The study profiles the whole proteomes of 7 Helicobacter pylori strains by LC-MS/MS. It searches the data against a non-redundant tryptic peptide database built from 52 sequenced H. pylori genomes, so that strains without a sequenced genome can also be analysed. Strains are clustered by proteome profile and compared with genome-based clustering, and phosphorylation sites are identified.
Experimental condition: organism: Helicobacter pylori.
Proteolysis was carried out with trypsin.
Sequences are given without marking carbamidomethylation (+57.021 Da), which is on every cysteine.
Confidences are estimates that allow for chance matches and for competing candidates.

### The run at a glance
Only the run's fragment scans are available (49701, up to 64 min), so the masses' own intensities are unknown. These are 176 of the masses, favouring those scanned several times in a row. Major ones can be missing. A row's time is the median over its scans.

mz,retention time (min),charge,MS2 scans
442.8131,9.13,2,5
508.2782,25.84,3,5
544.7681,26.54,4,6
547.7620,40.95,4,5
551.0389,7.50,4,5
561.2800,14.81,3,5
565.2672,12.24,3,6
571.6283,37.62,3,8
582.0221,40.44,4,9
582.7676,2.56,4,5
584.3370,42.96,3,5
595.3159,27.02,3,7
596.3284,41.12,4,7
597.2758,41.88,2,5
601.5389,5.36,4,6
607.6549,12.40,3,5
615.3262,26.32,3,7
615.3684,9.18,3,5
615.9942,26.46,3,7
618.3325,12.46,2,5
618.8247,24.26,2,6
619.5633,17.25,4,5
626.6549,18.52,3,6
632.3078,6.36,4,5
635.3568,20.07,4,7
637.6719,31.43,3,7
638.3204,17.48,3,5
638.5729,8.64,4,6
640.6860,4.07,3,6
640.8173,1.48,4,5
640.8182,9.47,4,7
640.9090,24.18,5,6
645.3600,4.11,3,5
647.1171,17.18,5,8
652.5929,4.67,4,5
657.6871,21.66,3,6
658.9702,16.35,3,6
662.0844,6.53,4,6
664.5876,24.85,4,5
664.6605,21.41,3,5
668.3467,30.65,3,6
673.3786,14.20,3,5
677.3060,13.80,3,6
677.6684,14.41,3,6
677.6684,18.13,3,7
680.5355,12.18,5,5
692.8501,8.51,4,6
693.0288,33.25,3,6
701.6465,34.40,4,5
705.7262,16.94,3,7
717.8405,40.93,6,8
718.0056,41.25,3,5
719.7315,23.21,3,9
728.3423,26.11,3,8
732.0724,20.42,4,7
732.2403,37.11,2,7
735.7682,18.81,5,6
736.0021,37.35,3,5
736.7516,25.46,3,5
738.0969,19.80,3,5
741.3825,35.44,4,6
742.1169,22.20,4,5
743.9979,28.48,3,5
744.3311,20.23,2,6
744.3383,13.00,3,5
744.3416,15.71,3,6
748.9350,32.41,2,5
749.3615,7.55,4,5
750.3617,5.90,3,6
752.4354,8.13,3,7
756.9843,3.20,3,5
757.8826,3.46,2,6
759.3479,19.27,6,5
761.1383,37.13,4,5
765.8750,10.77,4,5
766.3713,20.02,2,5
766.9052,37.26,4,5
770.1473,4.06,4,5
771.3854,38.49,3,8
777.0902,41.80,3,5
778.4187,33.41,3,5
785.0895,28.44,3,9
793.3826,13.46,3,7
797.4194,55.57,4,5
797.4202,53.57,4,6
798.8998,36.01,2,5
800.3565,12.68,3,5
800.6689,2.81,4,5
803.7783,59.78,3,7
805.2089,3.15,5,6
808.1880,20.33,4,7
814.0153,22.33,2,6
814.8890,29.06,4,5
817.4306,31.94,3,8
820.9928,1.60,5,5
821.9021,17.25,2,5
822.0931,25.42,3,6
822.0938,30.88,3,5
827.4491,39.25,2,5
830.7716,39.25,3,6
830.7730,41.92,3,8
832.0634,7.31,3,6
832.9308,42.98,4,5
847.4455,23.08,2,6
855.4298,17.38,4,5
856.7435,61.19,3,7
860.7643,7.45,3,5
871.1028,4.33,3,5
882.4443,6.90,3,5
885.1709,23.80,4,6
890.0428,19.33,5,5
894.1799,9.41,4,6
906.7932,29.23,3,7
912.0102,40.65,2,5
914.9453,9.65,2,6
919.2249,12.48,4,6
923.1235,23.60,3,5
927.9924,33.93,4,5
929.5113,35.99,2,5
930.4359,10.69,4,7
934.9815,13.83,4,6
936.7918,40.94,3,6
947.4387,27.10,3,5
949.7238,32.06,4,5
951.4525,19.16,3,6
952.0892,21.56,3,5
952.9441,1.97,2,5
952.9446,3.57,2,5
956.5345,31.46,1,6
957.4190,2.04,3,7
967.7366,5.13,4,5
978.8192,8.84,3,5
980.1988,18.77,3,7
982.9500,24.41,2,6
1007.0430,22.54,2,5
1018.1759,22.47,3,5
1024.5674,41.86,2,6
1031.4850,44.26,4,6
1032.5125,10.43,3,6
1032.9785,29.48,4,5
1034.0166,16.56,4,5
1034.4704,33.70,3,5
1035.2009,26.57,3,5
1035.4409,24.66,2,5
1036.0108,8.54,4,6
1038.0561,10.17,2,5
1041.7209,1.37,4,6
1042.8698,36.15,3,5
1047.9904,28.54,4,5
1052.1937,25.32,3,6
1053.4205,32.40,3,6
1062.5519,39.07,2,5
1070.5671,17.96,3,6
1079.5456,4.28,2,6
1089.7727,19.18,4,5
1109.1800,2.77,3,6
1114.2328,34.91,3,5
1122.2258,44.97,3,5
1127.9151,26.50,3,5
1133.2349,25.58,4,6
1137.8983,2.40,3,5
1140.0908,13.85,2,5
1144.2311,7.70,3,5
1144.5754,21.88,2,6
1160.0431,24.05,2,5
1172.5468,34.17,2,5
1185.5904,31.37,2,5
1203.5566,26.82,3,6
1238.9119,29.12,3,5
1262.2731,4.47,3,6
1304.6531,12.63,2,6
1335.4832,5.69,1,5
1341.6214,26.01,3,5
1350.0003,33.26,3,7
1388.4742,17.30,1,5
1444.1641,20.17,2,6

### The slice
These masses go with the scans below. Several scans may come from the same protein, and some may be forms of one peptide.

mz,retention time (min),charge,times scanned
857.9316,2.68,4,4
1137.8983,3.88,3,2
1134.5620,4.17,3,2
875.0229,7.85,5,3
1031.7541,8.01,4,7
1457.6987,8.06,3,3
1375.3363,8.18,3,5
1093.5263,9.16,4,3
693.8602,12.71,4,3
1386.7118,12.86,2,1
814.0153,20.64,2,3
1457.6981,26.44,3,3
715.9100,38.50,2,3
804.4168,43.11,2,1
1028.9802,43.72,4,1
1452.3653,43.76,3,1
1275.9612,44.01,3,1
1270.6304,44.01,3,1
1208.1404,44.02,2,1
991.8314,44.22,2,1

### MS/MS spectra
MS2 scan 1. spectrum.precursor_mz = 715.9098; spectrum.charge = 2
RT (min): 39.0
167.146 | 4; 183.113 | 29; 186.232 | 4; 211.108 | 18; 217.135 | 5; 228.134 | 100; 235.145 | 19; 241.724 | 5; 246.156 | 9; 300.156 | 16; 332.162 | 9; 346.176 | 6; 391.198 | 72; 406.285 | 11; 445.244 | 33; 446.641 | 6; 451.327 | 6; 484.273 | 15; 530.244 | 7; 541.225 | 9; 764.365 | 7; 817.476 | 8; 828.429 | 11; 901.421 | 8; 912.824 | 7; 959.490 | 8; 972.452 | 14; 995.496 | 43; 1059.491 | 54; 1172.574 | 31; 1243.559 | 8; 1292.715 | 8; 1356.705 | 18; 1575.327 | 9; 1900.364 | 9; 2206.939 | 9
Top candidate: not identified

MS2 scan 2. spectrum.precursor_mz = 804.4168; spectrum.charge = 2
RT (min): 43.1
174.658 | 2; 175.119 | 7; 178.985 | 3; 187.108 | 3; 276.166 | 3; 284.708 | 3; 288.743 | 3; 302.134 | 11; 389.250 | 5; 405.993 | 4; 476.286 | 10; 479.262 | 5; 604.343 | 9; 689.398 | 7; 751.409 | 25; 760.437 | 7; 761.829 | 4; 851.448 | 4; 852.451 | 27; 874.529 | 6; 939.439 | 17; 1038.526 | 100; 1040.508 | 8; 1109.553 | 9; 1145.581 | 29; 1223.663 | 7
Top candidate: SGIQLAGETFQSTLR - 90%
From: Adhesin (alpA, A0PAQ8)
Peaks accounted for:
mz,ion
175.119,y1
389.250,y3
476.286,y4
604.343,y5
751.409,y6
852.451,y7
1038.526,y9
1109.553,y10

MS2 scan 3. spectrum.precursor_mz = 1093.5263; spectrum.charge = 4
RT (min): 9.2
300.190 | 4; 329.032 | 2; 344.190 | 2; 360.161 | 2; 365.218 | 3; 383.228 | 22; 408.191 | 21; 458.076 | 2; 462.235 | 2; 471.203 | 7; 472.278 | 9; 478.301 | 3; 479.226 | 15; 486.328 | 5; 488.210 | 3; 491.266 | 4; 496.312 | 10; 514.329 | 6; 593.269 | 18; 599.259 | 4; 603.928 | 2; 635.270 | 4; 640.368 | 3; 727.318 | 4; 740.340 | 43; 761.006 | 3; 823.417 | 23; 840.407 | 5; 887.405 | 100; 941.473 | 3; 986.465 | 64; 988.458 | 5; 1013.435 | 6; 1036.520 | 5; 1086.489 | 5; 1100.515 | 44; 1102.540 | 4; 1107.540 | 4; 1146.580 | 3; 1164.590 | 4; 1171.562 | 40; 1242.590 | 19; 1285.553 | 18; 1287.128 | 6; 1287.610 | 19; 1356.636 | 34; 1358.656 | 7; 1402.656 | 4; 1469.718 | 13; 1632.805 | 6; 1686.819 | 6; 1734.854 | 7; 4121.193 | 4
Top candidate: VLSTIGSQTNYGTNTNFPNMQQQLTYLNAANVFFNAM[+15.9949]NK - 90%
From: Adhesin (alpA, A0PAQ8)
Peaks accounted for:
mz,ion
300.190,b3
344.190,y3-CH4SO
383.228,b4-H2O
408.191,y3
462.235,internal YLNA
471.203,internal PNMQ
479.226,y4
486.328,a5
496.312,b5-H2O
514.329,b5
593.269,y5
599.259,internal PNMQQ
640.368,b7-H2O
727.318,internal PNMQQQ
740.340,y6
887.405,y7
986.465,y8
1036.520,y9-CH4SO
1100.515,y9
1107.540,y19-NH3^2+
1146.580,b11-H2O
1164.590,b11
1171.562,y10
1242.590,y11
1287.128,y22^2+
1356.636,y12
1469.718,y13
1632.805,y14

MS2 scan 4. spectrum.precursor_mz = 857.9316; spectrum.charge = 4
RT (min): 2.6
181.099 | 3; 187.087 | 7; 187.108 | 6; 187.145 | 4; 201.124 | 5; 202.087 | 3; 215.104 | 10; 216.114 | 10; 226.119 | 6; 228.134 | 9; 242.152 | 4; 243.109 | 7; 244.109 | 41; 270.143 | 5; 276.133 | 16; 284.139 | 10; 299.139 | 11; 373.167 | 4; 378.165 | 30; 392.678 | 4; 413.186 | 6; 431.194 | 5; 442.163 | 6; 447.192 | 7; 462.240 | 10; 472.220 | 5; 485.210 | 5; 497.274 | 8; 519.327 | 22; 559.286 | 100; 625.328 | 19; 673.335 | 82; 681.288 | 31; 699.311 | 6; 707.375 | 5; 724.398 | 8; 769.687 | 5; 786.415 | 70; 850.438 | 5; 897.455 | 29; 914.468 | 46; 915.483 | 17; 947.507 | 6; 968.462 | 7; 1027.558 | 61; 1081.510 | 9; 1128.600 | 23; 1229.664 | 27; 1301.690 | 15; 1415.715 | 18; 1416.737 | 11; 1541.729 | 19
Top candidate: VDYYGTPTALNQVGSVM[+15.9949]SLDATTLQINPWEK via the M+1 peak - 85%; or none of these - 15%
From: a variant or close relative of Ribosome-recycling factor (frr, P56398)
Peaks accounted for:
mz,ion
187.108,a2
201.124,internal SL
215.104,b2
228.134,internal LN
242.152,internal LQ
243.109,internal NQ
270.143,internal PTA
284.139,internal PW
378.165,b3
413.186,internal PWE
442.163,internal DYY
462.240,y3
497.274,internal PTALN
559.286,y4
625.328,internal PTALNQ
673.335,y5
681.288,b6-H2O
699.311,b6
786.415,y6
897.455,y7-NH3
914.468,y7
1027.558,y8
1081.510,b10
1128.600,y9
1229.664,y10
1415.715,y12

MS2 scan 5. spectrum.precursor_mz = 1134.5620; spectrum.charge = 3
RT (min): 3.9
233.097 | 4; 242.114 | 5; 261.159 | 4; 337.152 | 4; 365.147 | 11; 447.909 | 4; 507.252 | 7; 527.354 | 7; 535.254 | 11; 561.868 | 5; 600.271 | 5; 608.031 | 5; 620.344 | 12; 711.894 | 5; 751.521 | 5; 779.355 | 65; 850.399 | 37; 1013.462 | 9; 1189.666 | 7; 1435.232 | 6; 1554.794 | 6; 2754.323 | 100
Top candidate: GISGGYLPLSALLTHNEIYNQFYAPYEENK - 60%; or none of these - 40%
From: Adenosylmethionine-8-amino-7-oxononanoate aminotransferase (bioA, A0AAW9KP82), if the peptide is right
Peaks accounted for:
mz,ion
261.159,y2
365.147,internal SGGY
535.254,b6
779.355,y6
850.399,y7
1013.462,y8
2754.323,y23

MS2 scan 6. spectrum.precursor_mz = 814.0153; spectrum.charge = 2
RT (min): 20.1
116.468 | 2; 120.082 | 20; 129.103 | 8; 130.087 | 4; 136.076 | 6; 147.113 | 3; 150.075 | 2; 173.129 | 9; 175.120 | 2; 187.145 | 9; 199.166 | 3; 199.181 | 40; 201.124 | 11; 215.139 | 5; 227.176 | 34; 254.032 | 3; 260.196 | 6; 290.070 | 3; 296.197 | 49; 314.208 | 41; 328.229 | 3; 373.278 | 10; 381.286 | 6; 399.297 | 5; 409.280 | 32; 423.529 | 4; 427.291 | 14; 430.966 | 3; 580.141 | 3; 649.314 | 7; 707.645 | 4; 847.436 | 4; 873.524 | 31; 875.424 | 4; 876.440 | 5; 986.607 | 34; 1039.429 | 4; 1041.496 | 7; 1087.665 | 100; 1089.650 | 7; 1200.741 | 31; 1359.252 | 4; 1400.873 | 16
Top candidate: LLSLITLNCIILLK - 99%
From: Putative L-lactate dehydrogenase subunit YkgG (BCM300_00142, A0A238GTJ9)
Peaks accounted for:
mz,ion
129.103,y1-H2O
130.087,y1-NH3
147.113,y1
173.129,internal LS-CO
187.145,internal IT-CO
199.181,a2
201.124,internal LS
215.139,internal IT
227.176,b2
260.196,y2
296.197,b3-H2O
314.208,b3
373.278,y3
399.297,a4
409.280,b4-H2O
427.291,b4
873.524,y7
986.607,y8
1087.665,y9
1200.741,y10

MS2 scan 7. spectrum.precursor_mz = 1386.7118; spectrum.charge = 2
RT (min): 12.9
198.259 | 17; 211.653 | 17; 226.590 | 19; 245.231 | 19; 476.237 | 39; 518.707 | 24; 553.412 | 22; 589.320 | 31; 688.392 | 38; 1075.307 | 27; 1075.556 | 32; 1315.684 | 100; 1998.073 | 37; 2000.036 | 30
Top candidate: AQFDSLIGNANNLVSNVNNVVLDVDK - 60%; or none of these - 40%
From: MCE family protein (F7218_03135, A0A7K1P076), if the peptide is right
Peaks accounted for:
mz,ion
476.237,y4
589.320,y5
688.392,y6
1315.684,y12

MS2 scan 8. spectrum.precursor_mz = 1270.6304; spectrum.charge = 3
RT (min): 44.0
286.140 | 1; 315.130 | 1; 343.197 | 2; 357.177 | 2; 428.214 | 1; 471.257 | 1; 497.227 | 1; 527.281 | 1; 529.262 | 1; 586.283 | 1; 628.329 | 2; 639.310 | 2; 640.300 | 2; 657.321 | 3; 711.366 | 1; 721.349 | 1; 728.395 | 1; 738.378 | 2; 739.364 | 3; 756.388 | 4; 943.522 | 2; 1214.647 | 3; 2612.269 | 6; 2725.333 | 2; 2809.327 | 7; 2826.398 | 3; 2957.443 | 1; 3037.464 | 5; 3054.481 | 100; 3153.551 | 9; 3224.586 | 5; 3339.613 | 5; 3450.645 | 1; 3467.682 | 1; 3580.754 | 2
Top candidate: TQLQDAVPMTLGQEFETYALMIDRDIEQVLDAR - 90%
From: a variant or close relative of Aspartate ammonia-lyase (aspA, P56149)
Peaks accounted for:
mz,ion
286.140,internal DAV
315.130,internal QDA
343.197,b3
357.177,internal LQD
428.214,internal LQDA
471.257,b4
586.283,b5
639.310,b6-H2O
640.300,b6-NH3
657.321,b6
728.395,a7
738.378,b7-H2O
739.364,b7-NH3
756.388,b7
943.522,y8
1214.647,y10
2612.269,y22
2725.333,y23
2826.398,y24
2957.443,y25
3037.464,y26-NH3
3054.481,y26
3153.551,y27
3224.586,y28
3339.613,y29
3450.645,y30-NH3
3467.682,y30
3580.754,y31

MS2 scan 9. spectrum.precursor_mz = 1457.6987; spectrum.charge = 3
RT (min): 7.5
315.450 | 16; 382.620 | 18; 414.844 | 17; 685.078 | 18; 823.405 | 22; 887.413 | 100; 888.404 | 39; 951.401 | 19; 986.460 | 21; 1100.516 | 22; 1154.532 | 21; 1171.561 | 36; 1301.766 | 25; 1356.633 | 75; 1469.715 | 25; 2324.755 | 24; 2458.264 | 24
Same neutral mass as scan 3, in a different charge state, but 2 min earlier. The peaks in common include that scan's y7, y8, y9, y10, y12 and y13.
Top candidate: VLSTIGSQTNYGTNTNFPNMQQQLTYLNAANVFFNAM[+15.9949]NK - 60%; or none of these - 40%
From: Adhesin (alpA, A0PAQ8), if the peptide is right
Peaks accounted for:
mz,ion
823.405,y7-CH4SO
887.413,y7
986.460,y8
1100.516,y9
1154.532,y10-NH3
1171.561,y10
1356.633,y12
1469.715,y13

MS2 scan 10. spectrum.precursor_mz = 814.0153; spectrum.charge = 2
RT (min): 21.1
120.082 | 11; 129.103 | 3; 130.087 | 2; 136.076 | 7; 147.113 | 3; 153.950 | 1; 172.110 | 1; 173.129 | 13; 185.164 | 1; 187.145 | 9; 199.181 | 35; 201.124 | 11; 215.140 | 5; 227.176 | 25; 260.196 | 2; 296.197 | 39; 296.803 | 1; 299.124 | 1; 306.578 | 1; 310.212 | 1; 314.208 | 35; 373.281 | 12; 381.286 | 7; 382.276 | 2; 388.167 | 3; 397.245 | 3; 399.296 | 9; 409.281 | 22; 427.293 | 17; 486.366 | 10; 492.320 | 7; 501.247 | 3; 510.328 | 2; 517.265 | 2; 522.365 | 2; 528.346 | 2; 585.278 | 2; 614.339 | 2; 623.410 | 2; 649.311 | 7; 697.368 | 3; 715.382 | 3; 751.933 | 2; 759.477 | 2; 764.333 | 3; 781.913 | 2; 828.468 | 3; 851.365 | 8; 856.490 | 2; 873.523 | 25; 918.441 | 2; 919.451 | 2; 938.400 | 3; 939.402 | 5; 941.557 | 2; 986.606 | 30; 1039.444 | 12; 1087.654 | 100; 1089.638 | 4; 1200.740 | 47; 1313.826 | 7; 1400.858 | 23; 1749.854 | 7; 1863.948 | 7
Same precursor as scan 6. Recurring here: scan 6's b4, y1, y2, y3, y7, y8, y9 and y10.
Top candidate: LLSLITLNCIILLK - 99%
From: Putative L-lactate dehydrogenase subunit YkgG (BCM300_00142, A0A238GTJ9)
Peaks accounted for:
mz,ion
129.103,y1-H2O
130.087,y1-NH3
147.113,y1
173.129,internal LS-CO
187.145,internal IT-CO
199.181,a2
201.124,internal LS
215.140,internal IT
227.176,b2
260.196,y2
296.197,b3-H2O
314.208,b3
373.281,y3
388.167,internal LNC
399.296,a4
409.281,b4-H2O
427.293,b4
486.366,y4
501.247,internal LNCI
522.365,b5-H2O
623.410,b6-H2O
759.477,y6
856.490,y7-NH3
873.523,y7
986.606,y8
1087.654,y9
1200.740,y10
1313.826,y11
1400.858,y12

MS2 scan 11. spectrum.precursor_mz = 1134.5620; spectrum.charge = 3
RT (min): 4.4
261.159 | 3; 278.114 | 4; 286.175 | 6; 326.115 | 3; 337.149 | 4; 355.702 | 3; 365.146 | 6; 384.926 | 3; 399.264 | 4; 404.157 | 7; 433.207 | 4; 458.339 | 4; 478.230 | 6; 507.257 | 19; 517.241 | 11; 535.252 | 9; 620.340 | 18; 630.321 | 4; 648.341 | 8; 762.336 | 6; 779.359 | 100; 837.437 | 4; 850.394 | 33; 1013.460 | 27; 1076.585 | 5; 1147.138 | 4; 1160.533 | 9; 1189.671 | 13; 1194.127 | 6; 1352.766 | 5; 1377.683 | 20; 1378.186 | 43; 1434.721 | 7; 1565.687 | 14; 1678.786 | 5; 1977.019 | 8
Top candidate: GISGGYLPLSALLTHNEIYNQFYAPYEENK - 90%
From: Adenosylmethionine-8-amino-7-oxononanoate aminotransferase (bioA, A0AAW9KP82)
Peaks accounted for:
mz,ion
261.159,y2
278.114,internal YN
365.146,internal SGGY
399.264,internal ALLT
507.257,a6
517.241,b6-H2O
535.252,b6
620.340,a7
630.321,b7-H2O
648.341,b7
762.336,y6-NH3
779.359,y6
850.394,y7
1013.460,y8
1160.533,y9
1377.683,y23^2+
1378.186,y23^2+ isotope
1565.687,y12
1678.786,y13

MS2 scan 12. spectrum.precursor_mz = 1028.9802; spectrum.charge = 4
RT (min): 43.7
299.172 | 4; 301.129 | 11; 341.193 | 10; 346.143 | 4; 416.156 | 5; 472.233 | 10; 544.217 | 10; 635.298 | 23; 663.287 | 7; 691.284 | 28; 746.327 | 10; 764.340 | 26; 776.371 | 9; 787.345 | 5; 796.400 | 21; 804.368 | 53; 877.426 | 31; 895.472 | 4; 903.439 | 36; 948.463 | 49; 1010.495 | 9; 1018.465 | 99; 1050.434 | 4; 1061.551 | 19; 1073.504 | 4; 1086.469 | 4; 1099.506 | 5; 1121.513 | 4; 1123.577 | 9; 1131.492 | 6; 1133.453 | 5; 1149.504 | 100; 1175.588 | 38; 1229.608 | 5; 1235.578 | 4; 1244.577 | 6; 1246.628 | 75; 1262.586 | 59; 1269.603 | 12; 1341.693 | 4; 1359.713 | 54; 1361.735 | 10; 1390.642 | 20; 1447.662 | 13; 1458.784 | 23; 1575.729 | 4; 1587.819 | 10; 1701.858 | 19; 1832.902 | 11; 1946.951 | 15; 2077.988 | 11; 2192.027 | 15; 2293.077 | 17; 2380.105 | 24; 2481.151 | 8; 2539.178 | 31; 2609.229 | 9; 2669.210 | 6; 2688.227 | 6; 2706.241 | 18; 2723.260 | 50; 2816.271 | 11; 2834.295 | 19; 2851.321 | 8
Top candidate: YHDQFIVDMIQGGAGTSTNMNMNEVIANLALEYMGHK - 99%
From: a variant or close relative of Aspartate ammonia-lyase (aspA, P56149)
Peaks accounted for:
mz,ion
299.172,internal IQG
301.129,b2
341.193,y3
346.143,b5^2+
416.156,b3
472.233,y4
544.217,b4
635.298,y5
663.287,a5
691.284,b5
746.327,y6-H2O
764.340,y6
776.371,a6
787.345,b6-NH3
804.368,b6
877.426,y7
903.439,b7
948.463,y8
1018.465,b8
1061.551,y9
1121.513,a9
1131.492,b9-H2O
1149.504,b9
1175.588,y10
1229.608,y11-NH3
1244.577,b10-H2O
1246.628,y11
1262.586,b10
1269.603,y23^2+
1341.693,y12-H2O
1359.713,y12
1390.642,b11
1447.662,b12
1458.784,y13
1575.729,b14
1587.819,y14
1701.858,y15
1832.902,y16
1946.951,y17
2077.988,y18
2192.027,y19
2293.077,y20
2380.105,y21
2481.151,y22
2609.229,y24
2706.241,y26-NH3
2723.260,y26
2834.295,y27-NH3
2851.321,y27

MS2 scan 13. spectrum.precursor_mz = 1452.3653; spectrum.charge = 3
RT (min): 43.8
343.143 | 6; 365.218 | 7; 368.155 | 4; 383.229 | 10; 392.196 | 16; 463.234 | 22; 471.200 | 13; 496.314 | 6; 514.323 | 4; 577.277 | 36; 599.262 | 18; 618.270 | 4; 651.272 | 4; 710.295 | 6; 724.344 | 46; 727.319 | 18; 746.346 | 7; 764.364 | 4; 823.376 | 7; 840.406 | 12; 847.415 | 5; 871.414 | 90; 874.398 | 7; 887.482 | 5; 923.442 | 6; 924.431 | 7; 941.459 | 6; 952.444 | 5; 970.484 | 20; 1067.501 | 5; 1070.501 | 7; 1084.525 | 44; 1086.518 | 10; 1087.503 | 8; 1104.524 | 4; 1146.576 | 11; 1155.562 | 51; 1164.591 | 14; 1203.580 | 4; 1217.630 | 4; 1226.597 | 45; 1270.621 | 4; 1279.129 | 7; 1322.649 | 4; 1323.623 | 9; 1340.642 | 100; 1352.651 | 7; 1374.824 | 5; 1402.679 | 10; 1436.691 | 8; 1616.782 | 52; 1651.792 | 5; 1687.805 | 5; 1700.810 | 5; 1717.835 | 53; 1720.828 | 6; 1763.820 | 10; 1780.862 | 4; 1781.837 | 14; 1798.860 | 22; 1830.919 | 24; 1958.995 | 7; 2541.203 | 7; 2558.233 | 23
Relative to scan 3, the neutral mass is about 16.00 Da lighter. Shared peaks include scan 3's b5 and b11. Shifted by that mass: that scan's y3 to 392.196, y4 to 463.234, y5 to 577.277, y6 to 724.344, y7 to 871.414.
Top candidate: VLSTIGSQTNYGTNTNFPNMQQQLTYLNAANVFFNAMNK - 99%
From: Adhesin (alpA, A0PAQ8)
Peaks accounted for:
mz,ion
343.143,internal PNM
383.229,b4-H2O
392.196,y3
463.234,y4
471.200,internal PNMQ
496.314,b5-H2O
514.323,b5
577.277,y5
599.262,internal PNMQQ
724.344,y6
727.319,internal PNMQQQ
871.414,y7
887.482,b9
970.484,y8
1067.501,y9-NH3
1084.525,y9
1146.576,b11-H2O
1155.562,y10
1164.591,b11
1226.597,y11
1279.129,y22^2+
1322.649,b13
1323.623,y12-NH3
1340.642,y12
1352.651,y23^2+
1436.691,b14
1616.782,y14
1651.792,b16
1700.810,y15-NH3
1717.835,y15
1780.862,b17-H2O
1781.837,b17-NH3
1798.860,b17
1830.919,y16
1958.995,y17

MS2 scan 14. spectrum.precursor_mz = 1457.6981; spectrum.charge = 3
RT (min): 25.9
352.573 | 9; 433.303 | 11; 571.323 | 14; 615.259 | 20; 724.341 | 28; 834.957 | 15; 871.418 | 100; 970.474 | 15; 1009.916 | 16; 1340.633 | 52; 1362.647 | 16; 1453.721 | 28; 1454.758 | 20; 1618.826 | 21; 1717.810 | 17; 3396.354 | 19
Against scan 13, the neutral mass is about 16.00 Da heavier. Recurring here: that scan's y6, y7, y8, y12 and y15.
Top candidate: VLSTIGSQTNYGTNTNFPNM[+15.9949]QQQLTYLNAANVFFNAMNK - 60%; or none of these - 40%
From: Adhesin (alpA, A0PAQ8), if the peptide is right
Peaks accounted for:
mz,ion
724.341,y6
871.418,y7
970.474,y8
1340.633,y12
1453.721,y13
1717.810,y15

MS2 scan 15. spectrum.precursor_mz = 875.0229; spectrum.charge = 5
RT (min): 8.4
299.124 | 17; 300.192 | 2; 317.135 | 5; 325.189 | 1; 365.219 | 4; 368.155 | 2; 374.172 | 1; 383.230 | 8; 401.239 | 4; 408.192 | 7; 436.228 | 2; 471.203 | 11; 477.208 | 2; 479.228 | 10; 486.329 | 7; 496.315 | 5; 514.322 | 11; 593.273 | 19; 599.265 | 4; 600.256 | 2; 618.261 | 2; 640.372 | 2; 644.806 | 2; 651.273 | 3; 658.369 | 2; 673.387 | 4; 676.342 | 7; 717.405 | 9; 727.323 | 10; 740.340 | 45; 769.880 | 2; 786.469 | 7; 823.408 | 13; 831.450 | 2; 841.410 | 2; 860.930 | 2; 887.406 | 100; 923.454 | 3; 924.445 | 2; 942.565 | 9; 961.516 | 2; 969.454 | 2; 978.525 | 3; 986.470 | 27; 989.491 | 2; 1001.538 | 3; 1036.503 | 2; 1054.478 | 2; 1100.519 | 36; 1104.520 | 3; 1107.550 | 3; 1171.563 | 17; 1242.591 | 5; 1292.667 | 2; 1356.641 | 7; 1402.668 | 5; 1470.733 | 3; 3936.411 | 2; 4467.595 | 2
The same neutral mass as scan 3, in a different charge state. Recurring here: scan 3's y5, y6, y7, y8, y9, y10, y11 and y12.
Top candidate: VLSTIGSQTNYGTNTNFPNMQQQLTYLNAANVFFNAM[+15.9949]NK - 90%
From: Adhesin (alpA, A0PAQ8)
Peaks accounted for:
mz,ion
300.192,b3
383.230,b4-H2O
401.239,b4
408.192,y3
471.203,internal PNMQ
477.208,internal NTNF
479.228,y4
486.329,a5
496.315,b5-H2O
514.322,b5
593.273,y5
599.265,internal PNMQQ
640.372,b7-H2O
658.369,b7
676.342,y6-CH4SO
727.323,internal PNMQQQ
740.340,y6
823.408,y7-CH4SO
887.406,y7
969.454,y8-NH3
986.470,y8
1001.538,b10
1100.519,y9
1107.550,y19-NH3^2+
1171.563,y10
1242.591,y11
1356.641,y12

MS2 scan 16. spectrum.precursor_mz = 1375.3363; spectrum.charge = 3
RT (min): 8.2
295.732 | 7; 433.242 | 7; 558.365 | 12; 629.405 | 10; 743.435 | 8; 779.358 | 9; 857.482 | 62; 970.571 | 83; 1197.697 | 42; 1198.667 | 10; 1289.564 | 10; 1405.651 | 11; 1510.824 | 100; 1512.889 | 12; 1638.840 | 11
Top candidate: N[+0.9840]GTSGASGATGQNGQTYSEQAIQYLQGQQNILNNAANLLK - 30%; or NGTSGASGATGQN[+0.9840]GQTYSEQAIQYLQGQQNILNNAANLLK - 20%; or none of these - 50%
From: a variant or close relative of Adhesin (alpA, A0PAQ8), if the peptide is right
Fragments explained for the first candidate:
mz,ion
558.365,y5
629.405,y6
743.435,y7
857.482,y8
970.571,y9
1197.697,y11
1510.824,y14

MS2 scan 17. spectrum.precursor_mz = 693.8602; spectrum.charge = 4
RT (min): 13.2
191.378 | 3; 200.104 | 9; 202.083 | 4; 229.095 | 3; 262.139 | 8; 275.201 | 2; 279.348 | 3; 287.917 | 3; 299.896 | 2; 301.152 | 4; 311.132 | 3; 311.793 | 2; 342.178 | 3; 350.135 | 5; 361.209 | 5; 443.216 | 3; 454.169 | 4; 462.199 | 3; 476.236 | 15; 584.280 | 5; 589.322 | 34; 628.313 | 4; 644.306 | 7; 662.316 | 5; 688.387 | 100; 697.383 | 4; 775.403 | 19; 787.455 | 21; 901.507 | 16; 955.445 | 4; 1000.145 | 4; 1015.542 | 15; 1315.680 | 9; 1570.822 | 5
Top candidate: AQFDSLIGNANNLVSNVNNVVLDVDK - 99%
From: MCE family protein (F7218_03135, A0A7K1P076)
Peaks accounted for:
mz,ion
200.104,b2
202.083,internal SN
229.095,internal NN
262.139,y2
301.152,internal VSN
342.178,internal NNL
350.135,internal FDS
361.209,y3
443.216,internal LDVD
462.199,b4
476.236,y4
589.322,y5
644.306,b6-H2O
662.316,b6
688.387,y6
775.403,b7
787.455,y7
901.507,y8
1015.542,y9
1315.680,y12

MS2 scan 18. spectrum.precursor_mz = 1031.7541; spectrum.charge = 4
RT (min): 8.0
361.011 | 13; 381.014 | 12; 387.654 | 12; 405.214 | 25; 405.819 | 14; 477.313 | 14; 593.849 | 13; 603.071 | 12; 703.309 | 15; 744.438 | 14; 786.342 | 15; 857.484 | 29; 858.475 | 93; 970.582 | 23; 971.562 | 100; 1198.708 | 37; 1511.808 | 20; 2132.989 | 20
Top candidate: NGTSGASGATGQNGQTYSEQAIQYLQGQQNILNN[+0.9840]AANLLK - 30%; or NGTSGASGATGQNGQTYSEQAIQYLQGQQNILNNAAN[+0.9840]LLK - 25%; or none of these - 45%
Too few site-determining ions to place the modification firmly.
From: a variant or close relative of Adhesin (alpA, A0PAQ8), if the peptide is right
Fragments explained for the first candidate:
mz,ion
703.309,b9
744.438,y7
786.342,b10-H2O
858.475,y8
971.562,y9

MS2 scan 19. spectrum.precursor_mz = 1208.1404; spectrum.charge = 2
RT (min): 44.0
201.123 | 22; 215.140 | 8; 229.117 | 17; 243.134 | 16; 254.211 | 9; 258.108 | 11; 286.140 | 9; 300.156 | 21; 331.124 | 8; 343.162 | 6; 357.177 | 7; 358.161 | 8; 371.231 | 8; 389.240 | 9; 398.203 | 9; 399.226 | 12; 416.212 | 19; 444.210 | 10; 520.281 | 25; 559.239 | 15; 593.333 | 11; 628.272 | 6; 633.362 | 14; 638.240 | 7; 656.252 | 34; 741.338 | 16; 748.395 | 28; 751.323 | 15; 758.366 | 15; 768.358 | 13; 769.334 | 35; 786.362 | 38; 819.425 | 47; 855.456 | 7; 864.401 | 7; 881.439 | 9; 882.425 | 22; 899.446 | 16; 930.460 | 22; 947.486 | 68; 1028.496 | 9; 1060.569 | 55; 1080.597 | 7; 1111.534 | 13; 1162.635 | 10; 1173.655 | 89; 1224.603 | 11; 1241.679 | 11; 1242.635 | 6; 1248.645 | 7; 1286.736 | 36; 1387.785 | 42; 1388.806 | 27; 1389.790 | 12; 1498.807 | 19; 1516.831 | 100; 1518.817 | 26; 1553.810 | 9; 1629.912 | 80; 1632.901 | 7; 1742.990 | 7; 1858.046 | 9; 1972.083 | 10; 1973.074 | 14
Top candidate: TGDGIDNLLETILIQADIMELK - 99%
From: Translation initiation factor IF-2 (infB, Q9ZM46)
Peaks accounted for:
mz,ion
201.123,internal ID-CO
215.140,internal TI
229.117,internal ID
243.134,internal LE
286.140,internal DGI
300.156,internal ADI
331.124,b4
343.162,internal IDN
371.231,y3-H2O
389.240,y3
416.212,a5
444.210,b5
520.281,y4
559.239,b6
633.362,y5
656.252,b7-NH3
748.395,y6
758.366,a8
768.358,b8-H2O
769.334,b8-NH3
786.362,b8
819.425,y7
881.439,b9-H2O
882.425,b9-NH3
899.446,b9
930.460,y8-NH3
947.486,y8
1028.496,b10
1060.569,y9
1111.534,b11-H2O
1173.655,y10
1224.603,b12-H2O
1242.635,b12
1286.736,y11
1387.785,y12
1498.807,y13-H2O
1516.831,y13
1629.912,y14
1742.990,y15
1972.083,y17
1973.074,y17 isotope

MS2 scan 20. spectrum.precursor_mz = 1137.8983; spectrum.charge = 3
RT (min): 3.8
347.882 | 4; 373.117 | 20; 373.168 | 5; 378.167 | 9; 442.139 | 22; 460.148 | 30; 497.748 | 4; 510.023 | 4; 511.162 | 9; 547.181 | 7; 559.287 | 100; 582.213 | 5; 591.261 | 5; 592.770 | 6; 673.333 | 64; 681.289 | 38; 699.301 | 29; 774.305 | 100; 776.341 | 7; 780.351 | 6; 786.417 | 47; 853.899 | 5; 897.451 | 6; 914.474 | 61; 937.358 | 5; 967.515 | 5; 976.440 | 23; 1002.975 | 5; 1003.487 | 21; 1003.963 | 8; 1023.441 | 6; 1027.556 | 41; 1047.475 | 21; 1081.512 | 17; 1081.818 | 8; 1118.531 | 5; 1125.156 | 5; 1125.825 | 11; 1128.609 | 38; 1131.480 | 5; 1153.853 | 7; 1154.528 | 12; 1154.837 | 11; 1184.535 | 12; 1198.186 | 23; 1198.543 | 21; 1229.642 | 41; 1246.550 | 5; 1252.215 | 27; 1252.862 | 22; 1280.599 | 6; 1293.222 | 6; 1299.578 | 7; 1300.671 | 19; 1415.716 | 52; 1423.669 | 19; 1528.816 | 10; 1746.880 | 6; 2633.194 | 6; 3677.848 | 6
Top candidate: VDYYGTPTALNQVGSVMSLDATTLQINPWEK - 90%
From: a variant or close relative of Ribosome-recycling factor (frr, P56398)
Peaks accounted for:
mz,ion
378.167,b3
559.287,y4
673.333,y5
681.289,b6-H2O
699.301,b6
786.417,y6
897.451,y7-NH3
914.474,y7
1027.556,y8
1081.512,b10
1128.609,y9
1229.642,y10
1415.716,y12
1528.816,y13
1746.880,y15

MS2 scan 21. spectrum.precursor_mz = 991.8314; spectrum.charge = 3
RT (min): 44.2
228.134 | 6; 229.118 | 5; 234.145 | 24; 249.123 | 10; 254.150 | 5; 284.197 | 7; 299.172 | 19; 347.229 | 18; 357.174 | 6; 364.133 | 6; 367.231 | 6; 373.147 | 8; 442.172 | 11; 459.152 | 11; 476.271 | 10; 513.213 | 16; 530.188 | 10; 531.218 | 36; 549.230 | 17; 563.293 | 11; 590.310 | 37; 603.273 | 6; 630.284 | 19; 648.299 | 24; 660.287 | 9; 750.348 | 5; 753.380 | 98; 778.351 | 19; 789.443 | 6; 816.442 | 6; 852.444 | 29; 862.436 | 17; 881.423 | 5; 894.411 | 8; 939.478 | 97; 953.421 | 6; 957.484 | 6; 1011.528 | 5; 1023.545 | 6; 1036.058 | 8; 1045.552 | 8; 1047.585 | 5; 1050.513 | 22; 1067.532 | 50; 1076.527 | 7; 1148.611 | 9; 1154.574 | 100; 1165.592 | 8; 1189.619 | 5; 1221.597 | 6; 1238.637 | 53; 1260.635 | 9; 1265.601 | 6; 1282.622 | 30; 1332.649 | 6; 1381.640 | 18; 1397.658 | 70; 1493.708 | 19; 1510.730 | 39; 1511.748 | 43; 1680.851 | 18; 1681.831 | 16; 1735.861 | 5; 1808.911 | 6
Top candidate: EFNSAVFTGLVQGIIDQSQSVYNELSK - 99%
From: a variant or close relative of Adhesin (alpA, A0PAQ8)
Peaks accounted for:
mz,ion
228.134,internal VQ
229.118,internal ID
234.145,y2
249.123,a2
284.197,internal GII
299.172,internal QGI
347.229,y3
357.174,internal IDQ
373.147,b3-H2O
476.271,y4
531.218,b5-H2O
549.230,b5
590.310,y5
630.284,b6-H2O
648.299,b6
753.380,y6
778.351,b7-NH3
852.444,y7
939.478,y8
953.421,b9
1050.513,y9-NH3
1067.532,y9
1154.574,y10
1165.592,b11
1265.601,y11-NH3
1282.622,y11
1332.649,b13-H2O
1397.658,y12
1493.708,y13-NH3
1510.730,y13
1680.851,y15
1808.911,y16

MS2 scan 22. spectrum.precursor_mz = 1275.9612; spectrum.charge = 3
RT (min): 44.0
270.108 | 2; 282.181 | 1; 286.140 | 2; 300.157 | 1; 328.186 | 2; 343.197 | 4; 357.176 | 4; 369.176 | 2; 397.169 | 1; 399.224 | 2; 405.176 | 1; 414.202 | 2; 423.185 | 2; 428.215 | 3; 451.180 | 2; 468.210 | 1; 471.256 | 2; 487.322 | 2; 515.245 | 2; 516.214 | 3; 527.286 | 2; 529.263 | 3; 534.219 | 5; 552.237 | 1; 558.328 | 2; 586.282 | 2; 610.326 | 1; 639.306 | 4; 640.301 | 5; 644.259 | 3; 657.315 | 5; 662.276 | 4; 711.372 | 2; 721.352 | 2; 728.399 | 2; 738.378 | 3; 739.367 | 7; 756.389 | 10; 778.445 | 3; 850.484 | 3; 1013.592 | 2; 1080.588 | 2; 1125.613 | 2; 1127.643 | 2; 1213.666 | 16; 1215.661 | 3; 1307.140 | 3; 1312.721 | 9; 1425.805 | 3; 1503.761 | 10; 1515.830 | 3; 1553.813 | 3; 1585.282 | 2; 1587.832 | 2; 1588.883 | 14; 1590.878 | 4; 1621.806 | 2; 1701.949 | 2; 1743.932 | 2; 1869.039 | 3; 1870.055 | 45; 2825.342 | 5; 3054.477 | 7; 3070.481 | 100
Top candidate: TQLQDAVPMTLGQEFETYALM[+15.9949]IDRDIEQVLDAR - 45%; or TQLQDAVPM[+15.9949]TLGQEFETYALMIDRDIEQVLDAR - 10%; or none of these - 45%
Too few site-determining ions to place the modification firmly.
From: a variant or close relative of Aspartate ammonia-lyase (aspA, P56149), if the peptide is right
Fragments explained for the first candidate:
mz,ion
286.140,internal DAV
300.157,internal LDA
328.186,internal VLD
343.197,b3
357.176,internal LQD
399.224,internal VLDA
405.176,internal QEF
428.215,internal LQDA
471.256,b4
534.219,internal QEFE
586.282,b5
639.306,b6-H2O
640.301,b6-NH3
657.315,b6
738.378,b7-H2O
739.367,b7-NH3
756.389,b7
1585.282,y27^2+
2825.342,y24-NH3
3070.481,y26

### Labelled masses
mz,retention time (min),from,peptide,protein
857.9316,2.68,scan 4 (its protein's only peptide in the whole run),VDYYGTPTALNQVGSVM[+15.9949]SLDATTLQINPWEK via the M+1 peak,a variant or close relative of frr (rests on one peptide)
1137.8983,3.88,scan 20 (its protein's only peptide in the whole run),VDYYGTPTALNQVGSVMSLDATTLQINPWEK,a variant or close relative of frr (rests on one peptide)
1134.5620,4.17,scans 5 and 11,GISGGYLPLSALLTHNEIYNQFYAPYEENK,bioA
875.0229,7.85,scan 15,VLSTIGSQTNYGTNTNFPNMQQQLTYLNAANVFFNAM[+15.9949]NK,alpA
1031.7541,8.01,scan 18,NGTSGASGATGQNGQTYSEQAIQYLQGQQNILNN[+0.9840]AANLLK (only a guess),"a variant or close relative of alpA, if the peptide is right"
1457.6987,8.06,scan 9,VLSTIGSQTNYGTNTNFPNMQQQLTYLNAANVFFNAM[+15.9949]NK (uncertain),"alpA, if the peptide is right"
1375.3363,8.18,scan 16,N[+0.9840]GTSGASGATGQNGQTYSEQAIQYLQGQQNILNNAANLLK (only a guess),"a variant or close relative of alpA, if the peptide is right"
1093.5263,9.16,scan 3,VLSTIGSQTNYGTNTNFPNMQQQLTYLNAANVFFNAM[+15.9949]NK,alpA
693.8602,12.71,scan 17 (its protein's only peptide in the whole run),AQFDSLIGNANNLVSNVNNVVLDVDK,MCE family protein (A0A7K1P076) (rests on one peptide)
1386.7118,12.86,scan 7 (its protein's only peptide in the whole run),AQFDSLIGNANNLVSNVNNVVLDVDK (uncertain),"MCE family protein (A0A7K1P076), if the peptide is right (rests on one peptide)"
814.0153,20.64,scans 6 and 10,LLSLITLNCIILLK,Putative L-lactate dehydrogenase subunit YkgG (A0A238GTJ9)
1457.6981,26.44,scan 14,VLSTIGSQTNYGTNTNFPNM[+15.9949]QQQLTYLNAANVFFNAMNK (uncertain),"alpA, if the peptide is right"
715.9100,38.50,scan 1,unlabelled,-
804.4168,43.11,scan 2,SGIQLAGETFQSTLR,alpA
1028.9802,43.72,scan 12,YHDQFIVDMIQGGAGTSTNMNMNEVIANLALEYMGHK,a variant or close relative of aspA
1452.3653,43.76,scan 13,VLSTIGSQTNYGTNTNFPNMQQQLTYLNAANVFFNAMNK,alpA
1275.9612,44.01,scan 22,TQLQDAVPMTLGQEFETYALM[+15.9949]IDRDIEQVLDAR (only a guess),"a variant or close relative of aspA, if the peptide is right"
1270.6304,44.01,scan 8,TQLQDAVPMTLGQEFETYALMIDRDIEQVLDAR,a variant or close relative of aspA
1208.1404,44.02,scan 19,TGDGIDNLLETILIQADIMELK,infB
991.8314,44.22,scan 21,EFNSAVFTGLVQGIIDQSQSVYNELSK,a variant or close relative of alpA

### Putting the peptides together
- Scans 2, 3, 13, 15 and 21: 3 peptides of Adhesin (alpA, A0PAQ8) or of its close relatives. Scans 9, 14, 16 and 18 may belong here too.
- Scans 8 and 12: 2 peptides of Aspartate ammonia-lyase (aspA, P56149) or of its close relatives. Scan 22 may belong here too.